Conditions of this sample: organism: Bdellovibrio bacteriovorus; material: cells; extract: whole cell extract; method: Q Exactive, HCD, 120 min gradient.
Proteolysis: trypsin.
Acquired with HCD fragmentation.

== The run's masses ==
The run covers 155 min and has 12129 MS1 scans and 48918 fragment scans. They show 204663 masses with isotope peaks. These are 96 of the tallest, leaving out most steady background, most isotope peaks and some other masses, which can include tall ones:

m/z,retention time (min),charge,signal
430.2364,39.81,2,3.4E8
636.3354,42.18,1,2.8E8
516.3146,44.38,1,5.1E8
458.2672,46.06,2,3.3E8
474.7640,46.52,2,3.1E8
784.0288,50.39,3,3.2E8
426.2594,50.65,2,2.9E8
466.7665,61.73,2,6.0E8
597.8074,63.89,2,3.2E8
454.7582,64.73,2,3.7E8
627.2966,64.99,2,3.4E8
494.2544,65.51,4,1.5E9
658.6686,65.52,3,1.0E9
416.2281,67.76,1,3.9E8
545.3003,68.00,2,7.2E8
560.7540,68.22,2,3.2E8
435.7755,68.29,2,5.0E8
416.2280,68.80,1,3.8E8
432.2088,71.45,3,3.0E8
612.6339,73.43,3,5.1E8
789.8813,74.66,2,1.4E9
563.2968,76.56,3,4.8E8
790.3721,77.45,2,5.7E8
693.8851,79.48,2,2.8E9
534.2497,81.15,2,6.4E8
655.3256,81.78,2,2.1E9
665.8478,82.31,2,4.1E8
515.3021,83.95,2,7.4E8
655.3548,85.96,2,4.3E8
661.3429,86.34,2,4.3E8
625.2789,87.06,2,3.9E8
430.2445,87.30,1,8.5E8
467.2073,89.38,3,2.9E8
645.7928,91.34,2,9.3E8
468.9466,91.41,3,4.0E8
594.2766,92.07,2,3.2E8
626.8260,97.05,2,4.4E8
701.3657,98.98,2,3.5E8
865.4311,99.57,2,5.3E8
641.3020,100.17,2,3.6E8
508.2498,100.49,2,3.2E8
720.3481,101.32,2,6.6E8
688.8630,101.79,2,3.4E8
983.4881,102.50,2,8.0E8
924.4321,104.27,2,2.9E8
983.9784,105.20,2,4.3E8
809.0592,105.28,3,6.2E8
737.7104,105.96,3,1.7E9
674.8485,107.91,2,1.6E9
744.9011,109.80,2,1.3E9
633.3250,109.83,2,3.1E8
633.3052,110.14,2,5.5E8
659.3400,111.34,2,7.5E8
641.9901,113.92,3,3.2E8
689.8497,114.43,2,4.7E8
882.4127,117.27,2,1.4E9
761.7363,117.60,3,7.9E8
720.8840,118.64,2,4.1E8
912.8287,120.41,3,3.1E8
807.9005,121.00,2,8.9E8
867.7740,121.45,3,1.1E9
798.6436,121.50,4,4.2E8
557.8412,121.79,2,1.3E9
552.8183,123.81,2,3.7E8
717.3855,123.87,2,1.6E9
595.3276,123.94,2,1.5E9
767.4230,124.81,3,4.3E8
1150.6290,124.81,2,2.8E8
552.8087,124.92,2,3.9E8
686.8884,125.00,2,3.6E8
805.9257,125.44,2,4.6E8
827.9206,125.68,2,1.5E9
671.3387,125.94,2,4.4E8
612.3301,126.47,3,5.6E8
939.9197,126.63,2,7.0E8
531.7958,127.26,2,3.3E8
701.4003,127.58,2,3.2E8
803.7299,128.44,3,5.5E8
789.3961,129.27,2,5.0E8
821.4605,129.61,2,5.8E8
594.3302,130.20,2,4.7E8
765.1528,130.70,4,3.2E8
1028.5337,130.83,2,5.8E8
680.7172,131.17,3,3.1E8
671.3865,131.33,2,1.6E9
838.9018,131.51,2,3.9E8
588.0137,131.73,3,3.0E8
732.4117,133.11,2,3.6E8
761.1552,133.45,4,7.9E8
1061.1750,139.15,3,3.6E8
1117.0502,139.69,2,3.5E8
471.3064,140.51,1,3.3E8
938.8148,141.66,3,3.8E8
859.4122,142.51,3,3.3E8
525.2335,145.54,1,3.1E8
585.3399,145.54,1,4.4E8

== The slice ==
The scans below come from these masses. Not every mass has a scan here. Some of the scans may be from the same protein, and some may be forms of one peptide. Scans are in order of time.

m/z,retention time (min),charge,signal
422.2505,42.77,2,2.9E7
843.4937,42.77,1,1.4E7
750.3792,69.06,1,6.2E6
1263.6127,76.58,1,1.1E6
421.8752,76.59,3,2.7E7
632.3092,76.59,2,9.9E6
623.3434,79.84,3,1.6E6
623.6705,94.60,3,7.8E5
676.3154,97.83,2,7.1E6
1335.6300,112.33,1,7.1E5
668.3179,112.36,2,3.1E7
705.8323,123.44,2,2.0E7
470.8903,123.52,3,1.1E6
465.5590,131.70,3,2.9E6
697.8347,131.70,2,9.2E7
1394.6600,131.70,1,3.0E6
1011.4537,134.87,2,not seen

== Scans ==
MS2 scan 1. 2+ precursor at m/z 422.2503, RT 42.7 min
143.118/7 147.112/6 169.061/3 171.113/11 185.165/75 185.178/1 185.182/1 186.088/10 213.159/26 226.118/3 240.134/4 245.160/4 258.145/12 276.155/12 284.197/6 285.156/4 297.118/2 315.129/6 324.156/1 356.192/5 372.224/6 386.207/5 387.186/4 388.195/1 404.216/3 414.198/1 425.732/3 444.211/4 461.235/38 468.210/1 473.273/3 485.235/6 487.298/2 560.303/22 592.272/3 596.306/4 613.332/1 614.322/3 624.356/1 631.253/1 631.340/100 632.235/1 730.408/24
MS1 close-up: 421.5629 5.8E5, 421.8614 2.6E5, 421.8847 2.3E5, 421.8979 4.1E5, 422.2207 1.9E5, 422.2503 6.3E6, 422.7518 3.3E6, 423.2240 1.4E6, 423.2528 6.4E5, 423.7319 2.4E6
Best match: IVAVGQEK
Confidence: firm, 99%
From: Tail-specific protease (prc, Q6MP94)
Fragment ions:
y(1) 147.112
y(2) 276.155
y(3) 404.216
y(4) 461.235
y(5) 560.303
y(6) 631.340
y(7) 730.408
b(2) 213.159
b(3) 284.197
y(2)-18 258.145
y(3)-18 386.207
y(3)-17 387.186
y(4)-17 444.211
y(6)-18 613.332
a(2) 185.165
internal VA-28 143.118
internal VA 171.113
internal GQ 186.088
internal VGQ 285.156
internal AVGQ 356.192
Probable co-eluting peptide: EGQVPEHIQAR (3+, m/z 421.89): b(3) 315.129, b(4) 414.198, y(4) 487.298, y(5) 624.356

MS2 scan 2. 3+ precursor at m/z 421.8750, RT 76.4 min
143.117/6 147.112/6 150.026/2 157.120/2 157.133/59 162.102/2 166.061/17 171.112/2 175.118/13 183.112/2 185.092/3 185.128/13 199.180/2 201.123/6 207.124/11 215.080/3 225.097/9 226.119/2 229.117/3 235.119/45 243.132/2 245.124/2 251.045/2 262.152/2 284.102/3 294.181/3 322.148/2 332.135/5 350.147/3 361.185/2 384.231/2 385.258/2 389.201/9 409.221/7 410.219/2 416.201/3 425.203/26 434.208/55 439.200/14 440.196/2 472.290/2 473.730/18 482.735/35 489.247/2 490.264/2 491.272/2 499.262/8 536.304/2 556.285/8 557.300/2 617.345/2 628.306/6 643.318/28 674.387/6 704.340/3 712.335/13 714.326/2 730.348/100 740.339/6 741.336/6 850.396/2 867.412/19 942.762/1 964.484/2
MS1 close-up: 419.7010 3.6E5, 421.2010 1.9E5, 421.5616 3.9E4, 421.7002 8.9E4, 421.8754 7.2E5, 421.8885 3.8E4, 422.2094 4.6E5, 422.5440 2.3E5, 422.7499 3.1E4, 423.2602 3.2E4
Best match: ALDPHSSFFSR
Confidence: firm, 99%
From: Tail-specific protease (prc, Q6MP94)
Fragment ions:
y(1) 175.118
y(2) 262.152
y(3) 409.221
y(4) 556.285
y(5) 643.318
y(6) 730.348
y(7) 867.412
y(7)(2+) 434.208
y(8)(2+) 482.735
b(2) 185.128
y(2)-17 245.124
y(6)-18 712.335
y(7)-18(2+) 425.203
y(8)-18(2+) 473.730
a(2) 157.133
precursor-17(3+) 416.201
internal LD-28 201.123
internal PH-28 207.124
internal HS 225.097
internal LD 229.117
internal PH 235.119
internal PHS 322.148
internal DPH 350.147

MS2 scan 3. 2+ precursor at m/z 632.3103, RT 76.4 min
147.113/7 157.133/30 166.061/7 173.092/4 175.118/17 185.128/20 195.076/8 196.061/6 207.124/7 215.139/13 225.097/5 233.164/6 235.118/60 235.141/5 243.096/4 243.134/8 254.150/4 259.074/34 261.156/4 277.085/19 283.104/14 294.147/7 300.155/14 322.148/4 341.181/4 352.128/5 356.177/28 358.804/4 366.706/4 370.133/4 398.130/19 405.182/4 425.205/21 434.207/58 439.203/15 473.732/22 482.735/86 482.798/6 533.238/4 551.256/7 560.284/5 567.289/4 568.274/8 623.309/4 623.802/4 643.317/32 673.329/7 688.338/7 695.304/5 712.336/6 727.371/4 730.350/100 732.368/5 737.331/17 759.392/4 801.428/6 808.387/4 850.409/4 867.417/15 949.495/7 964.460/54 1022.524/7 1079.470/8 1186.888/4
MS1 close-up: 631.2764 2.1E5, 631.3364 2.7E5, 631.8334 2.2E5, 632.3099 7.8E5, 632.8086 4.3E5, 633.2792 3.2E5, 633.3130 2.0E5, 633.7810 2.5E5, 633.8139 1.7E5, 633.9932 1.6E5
Same neutral mass as scan 2, at another charge and at about the same time. Shared peaks include scan 2's b(2), y(1), y(5), y(6), y(7)(2+) and y(8)(2+).
Best match: ALDPHSSFFSR
Confidence: firm, 99%
From: Tail-specific protease (prc, Q6MP94)
Fragment ions:
y(1) 175.118
y(5) 643.317
y(6) 730.350
y(7)(2+) 434.207
y(8) 964.460
y(8)(2+) 482.735
b(2) 185.128
b(3) 300.155
y(6)-18 712.336
y(7)-18(2+) 425.205
y(8)-18(2+) 473.732
a(2) 157.133
internal PH-28 207.124
internal HS 225.097
internal PH 235.118
internal PHS 322.148

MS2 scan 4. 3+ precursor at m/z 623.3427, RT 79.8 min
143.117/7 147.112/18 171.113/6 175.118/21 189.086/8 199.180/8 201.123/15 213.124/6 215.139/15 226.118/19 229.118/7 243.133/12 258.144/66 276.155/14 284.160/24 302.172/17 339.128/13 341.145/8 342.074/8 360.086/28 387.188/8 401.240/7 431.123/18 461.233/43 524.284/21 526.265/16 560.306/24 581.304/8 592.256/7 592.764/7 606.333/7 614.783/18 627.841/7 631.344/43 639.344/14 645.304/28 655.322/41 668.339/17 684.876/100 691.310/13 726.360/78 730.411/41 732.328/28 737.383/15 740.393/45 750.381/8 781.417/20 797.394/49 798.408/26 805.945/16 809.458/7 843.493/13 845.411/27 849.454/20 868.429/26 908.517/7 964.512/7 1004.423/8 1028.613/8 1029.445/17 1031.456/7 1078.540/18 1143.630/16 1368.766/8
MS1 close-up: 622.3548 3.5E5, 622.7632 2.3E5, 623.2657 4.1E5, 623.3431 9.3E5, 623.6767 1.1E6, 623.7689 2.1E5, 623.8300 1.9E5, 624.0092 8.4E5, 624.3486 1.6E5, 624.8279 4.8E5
Compared with scan 1, the neutral mass is about 1024.52 Da heavier. Recurring here: that scan's y(1), y(2), y(4), y(5), y(6) and y(7).
Best match: SGLIEPQDK[+57.0215]IVAVGQEK
Confidence: good, 90%
From: Tail-specific protease (prc, Q6MP94)
Fragment ions:
y(1) 147.112
y(2) 276.155
y(4) 461.233
y(5) 560.306
y(6) 631.344
y(7) 730.411
y(8) 843.493
y(9) 1028.613
y(10) 1143.630
y(12) 1368.766
y(12)(2+) 684.876
y(14)(2+) 805.945
b(3) 258.144
y(3)-17 387.188
y(11)-17(2+) 627.841
y(13)-18(2+) 740.393
internal PQD 341.145
internal PQDK[+57.0215] 526.265
internal PQDK[+57.0215]I 639.344

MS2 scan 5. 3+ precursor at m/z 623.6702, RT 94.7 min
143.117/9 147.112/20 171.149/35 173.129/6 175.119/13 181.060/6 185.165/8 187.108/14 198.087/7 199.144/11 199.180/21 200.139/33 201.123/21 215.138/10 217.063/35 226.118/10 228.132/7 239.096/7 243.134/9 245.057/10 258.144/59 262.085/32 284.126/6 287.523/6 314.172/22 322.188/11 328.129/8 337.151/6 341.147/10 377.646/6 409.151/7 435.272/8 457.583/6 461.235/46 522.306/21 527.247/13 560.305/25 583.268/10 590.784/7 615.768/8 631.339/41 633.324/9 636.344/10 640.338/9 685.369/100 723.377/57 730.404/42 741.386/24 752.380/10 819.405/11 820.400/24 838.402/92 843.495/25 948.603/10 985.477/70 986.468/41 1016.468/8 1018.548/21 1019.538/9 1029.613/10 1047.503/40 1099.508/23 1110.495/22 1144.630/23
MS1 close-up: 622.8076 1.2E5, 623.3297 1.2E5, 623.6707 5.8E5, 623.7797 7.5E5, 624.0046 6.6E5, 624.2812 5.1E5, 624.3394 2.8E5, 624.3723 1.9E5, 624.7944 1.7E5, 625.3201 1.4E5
Relative to scan 4, the neutral mass is about 0.98 Da heavier. Recurring here: that scan's b(3), y(1), y(4), y(5), y(6), y(7) and y(8). Shifted by that mass, divided by the ion's charge: that scan's y(10) to 1144.630, y(12)(2+) to 685.369.
Best match: SGLIEPQDK[+58.0055]IVAVGQEK
Confidence: fair, 70%
From: Tail-specific protease (prc, Q6MP94), if the peptide is right
Fragment ions:
y(1) 147.112
y(4) 461.235
y(5) 560.305
y(6) 631.339
y(7) 730.404
y(8) 843.495
y(10) 1144.630
y(12)(2+) 685.369
b(3) 258.144
y(13)-17(2+) 741.386
internal AVG 228.132
internal PQD 341.147
internal PQDK[+58.0055] 527.247

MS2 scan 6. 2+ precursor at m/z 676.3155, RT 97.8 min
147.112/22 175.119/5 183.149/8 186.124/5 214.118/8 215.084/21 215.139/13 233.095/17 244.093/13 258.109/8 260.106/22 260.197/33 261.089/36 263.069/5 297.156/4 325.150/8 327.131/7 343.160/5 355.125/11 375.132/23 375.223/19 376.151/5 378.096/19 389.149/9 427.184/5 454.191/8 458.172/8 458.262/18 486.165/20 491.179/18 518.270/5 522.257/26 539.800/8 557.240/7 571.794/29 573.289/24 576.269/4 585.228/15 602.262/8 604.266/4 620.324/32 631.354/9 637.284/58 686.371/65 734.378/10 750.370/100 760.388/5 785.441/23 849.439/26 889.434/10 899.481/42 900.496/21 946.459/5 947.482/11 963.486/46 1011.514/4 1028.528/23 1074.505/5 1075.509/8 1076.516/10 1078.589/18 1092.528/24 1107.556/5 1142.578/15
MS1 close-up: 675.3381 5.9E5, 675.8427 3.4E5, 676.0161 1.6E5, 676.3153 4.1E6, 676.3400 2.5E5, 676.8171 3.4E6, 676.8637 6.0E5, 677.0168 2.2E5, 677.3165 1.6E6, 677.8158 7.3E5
Best match: GAMENVIDM[+15.9949]DLK
Confidence: firm, 99%
From: Tail-specific protease (prc, Q6MP94)
Fragment ions:
y(1) 147.112
y(2) 260.197
y(3) 375.223
y(4) 522.257
y(5) 637.284
y(6) 750.370
y(7) 849.439
y(8) 963.486
y(9) 1092.528
b(3) 260.106
b(4) 389.149
b(6) 602.262
y(4)-64 458.262
y(5)-64 573.289
y(6)-64 686.371
y(7)-64 785.441
y(8)-64 899.481
y(8)-17 946.459
y(9)-64 1028.528
y(9)-18 1074.505
y(9)-17 1075.509
b(5)-17 486.165
b(6)-17 585.228
internal NV-28 186.124
internal NV 214.118
internal ME-28 233.095
internal EN 244.093
internal ME 261.089
internal DM[+15.9949] 263.069
internal ENV-18 325.150
internal ENV 343.160
internal MEN 375.132
internal IDM[+15.9949] 376.151
internal DM[+15.9949]D 378.096
internal IDM[+15.9949]D 491.179
y(9)-17 isotope 1076.516

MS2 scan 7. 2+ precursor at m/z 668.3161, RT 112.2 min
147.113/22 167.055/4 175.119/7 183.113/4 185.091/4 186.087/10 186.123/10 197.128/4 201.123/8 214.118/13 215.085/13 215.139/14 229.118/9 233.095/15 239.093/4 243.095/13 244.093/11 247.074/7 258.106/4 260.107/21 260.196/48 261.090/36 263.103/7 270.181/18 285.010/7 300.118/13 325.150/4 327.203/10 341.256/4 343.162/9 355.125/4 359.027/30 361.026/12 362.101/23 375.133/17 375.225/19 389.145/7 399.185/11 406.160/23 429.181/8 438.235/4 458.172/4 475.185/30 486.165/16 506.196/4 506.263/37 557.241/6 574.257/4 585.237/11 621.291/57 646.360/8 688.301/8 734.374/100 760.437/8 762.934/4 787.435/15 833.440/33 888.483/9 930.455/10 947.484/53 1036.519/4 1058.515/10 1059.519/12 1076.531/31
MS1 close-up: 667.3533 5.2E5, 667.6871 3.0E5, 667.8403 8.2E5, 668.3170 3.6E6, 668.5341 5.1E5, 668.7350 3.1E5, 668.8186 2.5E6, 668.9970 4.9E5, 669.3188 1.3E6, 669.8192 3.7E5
Compared with scan 6, the neutral mass is about 16.00 Da lighter. Shared peaks include that scan's b(3), b(4), y(1), y(2) and y(3). Moved by the same mass: that scan's y(4) to 506.263, y(5) to 621.291, y(6) to 734.374, y(7) to 833.440, y(8) to 947.484.
Best match: GAMENVIDMDLK
Confidence: firm, 99%
From: Tail-specific protease (prc, Q6MP94)
Fragment ions:
y(1) 147.113
y(2) 260.196
y(3) 375.225
y(4) 506.263
y(5) 621.291
y(6) 734.374
y(7) 833.440
y(8) 947.484
y(9) 1076.531
b(3) 260.107
b(4) 389.145
y(8)-17 930.455
y(9)-18 1058.515
b(5)-17 486.165
b(6)-17 585.237
internal NV-28 186.123
internal ID-28 201.123
internal NV 214.118
internal ID 229.118
internal ME-28 233.095
internal EN 244.093
internal DM 247.074
internal ME 261.090
internal ENV-18 325.150
internal NVI 327.203
internal ENV 343.162
internal DMD 362.101
internal MEN 375.133
internal IDMD 475.185
y(9)-18 isotope 1059.519

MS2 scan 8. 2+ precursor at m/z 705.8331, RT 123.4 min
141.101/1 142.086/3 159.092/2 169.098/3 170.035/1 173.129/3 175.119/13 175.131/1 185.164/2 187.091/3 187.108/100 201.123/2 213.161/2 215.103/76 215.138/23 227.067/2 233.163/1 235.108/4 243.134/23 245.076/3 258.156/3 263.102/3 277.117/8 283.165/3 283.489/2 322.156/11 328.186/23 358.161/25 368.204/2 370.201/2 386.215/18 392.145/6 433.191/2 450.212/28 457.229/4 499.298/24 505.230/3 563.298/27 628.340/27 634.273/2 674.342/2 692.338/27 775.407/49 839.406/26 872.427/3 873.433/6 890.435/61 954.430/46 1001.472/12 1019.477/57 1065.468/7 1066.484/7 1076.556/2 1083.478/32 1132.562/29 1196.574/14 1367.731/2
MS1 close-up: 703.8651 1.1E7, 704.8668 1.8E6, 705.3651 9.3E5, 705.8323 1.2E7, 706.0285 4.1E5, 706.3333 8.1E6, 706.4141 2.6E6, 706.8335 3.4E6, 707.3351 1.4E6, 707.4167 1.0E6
Best match: DVLEDFEIQM[+15.9949]R
Confidence: firm, 99%
From: Tail-specific protease (prc, Q6MP94)
Fragment ions:
y(1) 175.119
y(2) 322.156
y(3) 450.212
y(4) 563.298
y(5) 692.338
y(6) 839.406
y(7) 954.430
y(8) 1083.478
b(2) 215.103
b(3) 328.186
b(4) 457.229
y(2)-64 258.156
y(3)-64 386.215
y(4)-64 499.298
y(5)-64 628.340
y(6)-64 775.407
y(7)-64 890.435
y(8)-64 1019.477
y(8)-18 1065.468
y(9)-64 1132.562
a(2) 187.108
internal VL-28 185.164
internal VL 213.161
internal LE-28 215.138
internal ED-18 227.067
internal DF-28 235.108
internal LE 243.134
internal ED 245.076
internal DF 263.102
internal FE 277.117
internal LED 358.161
internal EDF 392.145
internal LEDF 505.230

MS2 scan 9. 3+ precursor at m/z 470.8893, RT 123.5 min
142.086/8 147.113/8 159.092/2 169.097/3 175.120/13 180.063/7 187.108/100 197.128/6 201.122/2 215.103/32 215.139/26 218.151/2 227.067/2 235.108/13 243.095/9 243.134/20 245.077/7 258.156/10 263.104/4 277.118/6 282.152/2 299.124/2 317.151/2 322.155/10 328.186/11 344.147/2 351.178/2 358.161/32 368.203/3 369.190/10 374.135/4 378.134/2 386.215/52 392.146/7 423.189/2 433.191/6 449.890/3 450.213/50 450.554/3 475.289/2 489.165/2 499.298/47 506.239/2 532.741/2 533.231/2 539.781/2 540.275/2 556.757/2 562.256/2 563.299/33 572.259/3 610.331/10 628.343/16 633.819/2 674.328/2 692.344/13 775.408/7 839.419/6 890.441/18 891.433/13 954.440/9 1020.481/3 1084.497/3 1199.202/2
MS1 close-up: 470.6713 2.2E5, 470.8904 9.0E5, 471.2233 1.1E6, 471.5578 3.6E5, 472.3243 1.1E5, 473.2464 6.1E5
Same neutral mass as scan 8, in a different charge state and at about the same time. Recurring here: that scan's b(3), y(1), y(2), y(3), y(4), y(5), y(6) and y(7).
Best match: DVLEDFEIQM[+15.9949]R
Confidence: firm, 99%
From: Tail-specific protease (prc, Q6MP94)
Fragment ions:
y(1) 175.120
y(2) 322.155
y(3) 450.213
y(4) 563.299
y(4)(2+) 282.152
y(5) 692.344
y(6) 839.419
y(7) 954.440
b(2) 215.103
b(3) 328.186
b(5) 572.259
y(2)-64 258.156
y(3)-64 386.215
y(3)-17 433.191
y(4)-64 499.298
y(5)-64 628.343
y(5)-18 674.328
y(6)-64 775.408
y(7)-64 890.441
y(8)-18(2+) 533.231
a(2) 187.108
internal LE-28 215.139
internal ED-18 227.067
internal DF-28 235.108
internal LE 243.134
internal ED 245.077
internal DF 263.104
internal FE 277.118
internal LED 358.161
internal EDF-18 374.135
internal EDF 392.146

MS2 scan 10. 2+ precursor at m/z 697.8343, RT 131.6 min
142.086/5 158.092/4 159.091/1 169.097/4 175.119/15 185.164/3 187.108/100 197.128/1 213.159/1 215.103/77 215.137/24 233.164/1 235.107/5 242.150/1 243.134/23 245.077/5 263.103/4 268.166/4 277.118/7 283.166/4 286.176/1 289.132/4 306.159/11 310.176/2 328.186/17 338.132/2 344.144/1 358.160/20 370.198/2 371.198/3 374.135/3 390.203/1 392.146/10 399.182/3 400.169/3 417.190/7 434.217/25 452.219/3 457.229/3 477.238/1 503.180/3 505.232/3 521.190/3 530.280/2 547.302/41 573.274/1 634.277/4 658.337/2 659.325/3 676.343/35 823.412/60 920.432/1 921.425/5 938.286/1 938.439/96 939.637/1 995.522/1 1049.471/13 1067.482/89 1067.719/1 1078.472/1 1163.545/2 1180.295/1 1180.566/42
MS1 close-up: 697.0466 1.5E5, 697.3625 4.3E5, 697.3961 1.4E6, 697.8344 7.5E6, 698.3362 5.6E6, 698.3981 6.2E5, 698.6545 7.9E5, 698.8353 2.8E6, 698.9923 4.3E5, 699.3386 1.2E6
Against scan 9, this peptide measures about 15.99 Da lighter. Shared peaks include that scan's b(2), b(3) and y(1). Shifted by that mass: scan 9's y(2) to 306.159, y(3) to 434.217, y(4) to 547.302, y(5) to 676.343, y(6) to 823.412.
Best match: DVLEDFEIQMR
Confidence: firm, 99%
From: Tail-specific protease (prc, Q6MP94)
Fragment ions:
y(1) 175.119
y(2) 306.159
y(3) 434.217
y(4) 547.302
y(5) 676.343
y(6) 823.412
y(7) 938.439
y(8) 1067.482
y(9) 1180.566
b(2) 215.103
b(3) 328.186
b(4) 457.229
y(1)-17 158.092
y(2)-17 289.132
y(3)-17 417.190
y(4)-17 530.280
y(5)-18 658.337
y(7)-18 920.432
y(8)-18 1049.471
y(9)-17 1163.545
b(3)-18 310.176
a(2) 187.108
internal VL-28 185.164
internal VL 213.159
internal LE-28 215.137
internal DF-28 235.107
internal IQ 242.150
internal LE 243.134
internal ED 245.077
internal DF 263.103
internal FE 277.118
internal LED 358.160
internal EDF-18 374.135
internal FEI 390.203
internal EDF 392.146
internal LEDF 505.232
internal EDFE 521.190

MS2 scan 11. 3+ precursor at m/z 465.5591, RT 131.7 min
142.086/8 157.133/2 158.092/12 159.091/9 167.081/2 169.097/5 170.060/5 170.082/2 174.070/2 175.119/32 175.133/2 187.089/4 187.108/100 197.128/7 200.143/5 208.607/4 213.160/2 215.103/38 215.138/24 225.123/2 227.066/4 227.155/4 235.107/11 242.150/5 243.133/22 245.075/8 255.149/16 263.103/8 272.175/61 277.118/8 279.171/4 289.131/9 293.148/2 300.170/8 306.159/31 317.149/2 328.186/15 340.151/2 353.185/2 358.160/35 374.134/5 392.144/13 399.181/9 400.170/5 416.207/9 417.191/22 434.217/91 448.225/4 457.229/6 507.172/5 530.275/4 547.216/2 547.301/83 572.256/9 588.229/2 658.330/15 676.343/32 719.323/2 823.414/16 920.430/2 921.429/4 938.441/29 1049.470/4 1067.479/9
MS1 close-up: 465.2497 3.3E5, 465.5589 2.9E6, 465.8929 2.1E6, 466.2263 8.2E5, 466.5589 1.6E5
The same neutral mass as scan 10, at another charge and at about the same time. The peaks in common include that scan's y(1), y(2), y(3), y(4), y(5), y(6), y(7) and y(8).
Best match: DVLEDFEIQMR
Confidence: firm, 99%
From: Tail-specific protease (prc, Q6MP94)
Fragment ions:
y(1) 175.119
y(2) 306.159
y(3) 434.217
y(4) 547.301
y(5) 676.343
y(6) 823.414
y(7) 938.441
y(8) 1067.479
b(2) 215.103
b(3) 328.186
b(4) 457.229
b(5) 572.256
b(6) 719.323
y(1)-17 158.092
y(2)-17 289.131
y(3)-18 416.207
y(3)-17 417.191
y(4)-17 530.275
y(5)-18 658.330
y(7)-18 920.430
y(8)-18 1049.470
a(2) 187.108
internal VL 213.160
internal LE-28 215.138
internal LE-18 225.123
internal ED-18 227.066
internal DF-28 235.107
internal IQ 242.150
internal LE 243.133
internal ED 245.075
internal DF 263.103
internal FE 277.118
internal LED-18 340.151
internal LED 358.160
internal EDF-18 374.134
internal EDF 392.144

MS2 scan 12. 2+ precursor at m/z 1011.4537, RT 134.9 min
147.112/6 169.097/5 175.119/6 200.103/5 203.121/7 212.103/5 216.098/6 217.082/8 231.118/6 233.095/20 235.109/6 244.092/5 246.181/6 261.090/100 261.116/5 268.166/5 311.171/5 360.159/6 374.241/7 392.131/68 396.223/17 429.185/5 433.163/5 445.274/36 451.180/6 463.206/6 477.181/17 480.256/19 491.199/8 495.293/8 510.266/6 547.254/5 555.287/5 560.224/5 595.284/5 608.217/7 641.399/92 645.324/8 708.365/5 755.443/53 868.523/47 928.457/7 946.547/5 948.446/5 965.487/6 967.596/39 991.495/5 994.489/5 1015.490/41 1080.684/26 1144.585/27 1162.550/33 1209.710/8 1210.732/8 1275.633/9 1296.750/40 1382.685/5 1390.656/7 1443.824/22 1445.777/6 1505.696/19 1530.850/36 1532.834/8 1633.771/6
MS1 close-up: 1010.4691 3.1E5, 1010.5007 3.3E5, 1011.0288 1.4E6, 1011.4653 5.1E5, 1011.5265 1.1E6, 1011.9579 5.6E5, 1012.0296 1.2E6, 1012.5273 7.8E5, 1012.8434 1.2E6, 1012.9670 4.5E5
Best match: ADTTQDDLFSGYLDSFAR
Confidence: firm, 99%
From: Tail-specific protease (prc, Q6MP94)
Fragment ions:
y(1) 175.119
y(4) 480.256
y(5) 595.284
y(6) 708.365
y(8) 928.457
y(9) 1015.490
y(10) 1162.550
y(11) 1275.633
y(12) 1390.656
y(13) 1505.696
y(14) 1633.771

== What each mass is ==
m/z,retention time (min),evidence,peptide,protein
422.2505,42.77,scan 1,IVAVGQEK,prc
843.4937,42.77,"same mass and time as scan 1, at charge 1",IVAVGQEK,prc
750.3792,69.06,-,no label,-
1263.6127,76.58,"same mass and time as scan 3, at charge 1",ALDPHSSFFSR,prc
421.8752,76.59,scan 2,ALDPHSSFFSR,prc
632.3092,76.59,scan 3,ALDPHSSFFSR,prc
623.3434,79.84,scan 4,SGLIEPQDK[+57.0215]IVAVGQEK,prc
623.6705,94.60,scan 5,SGLIEPQDK[+58.0055]IVAVGQEK (uncertain),"prc, if the peptide is right"
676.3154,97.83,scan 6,GAMENVIDM[+15.9949]DLK,prc
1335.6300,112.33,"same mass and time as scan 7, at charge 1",GAMENVIDMDLK,prc
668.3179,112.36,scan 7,GAMENVIDMDLK,prc
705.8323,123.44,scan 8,DVLEDFEIQM[+15.9949]R,prc
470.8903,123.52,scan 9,DVLEDFEIQM[+15.9949]R,prc
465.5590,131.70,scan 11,DVLEDFEIQMR,prc
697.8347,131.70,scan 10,DVLEDFEIQMR,prc
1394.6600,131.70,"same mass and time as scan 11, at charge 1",DVLEDFEIQMR,prc
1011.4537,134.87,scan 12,ADTTQDDLFSGYLDSFAR,prc

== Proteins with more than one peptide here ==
- Scans 1, 2, 3, 4, 6, 7, 8, 9, 10, 11 and 12: 6 peptides of Tail-specific protease (prc, Q6MP94). These scans cover residues 194-233 and 264-292 of its 673 residues. Scan 5 may belong here too.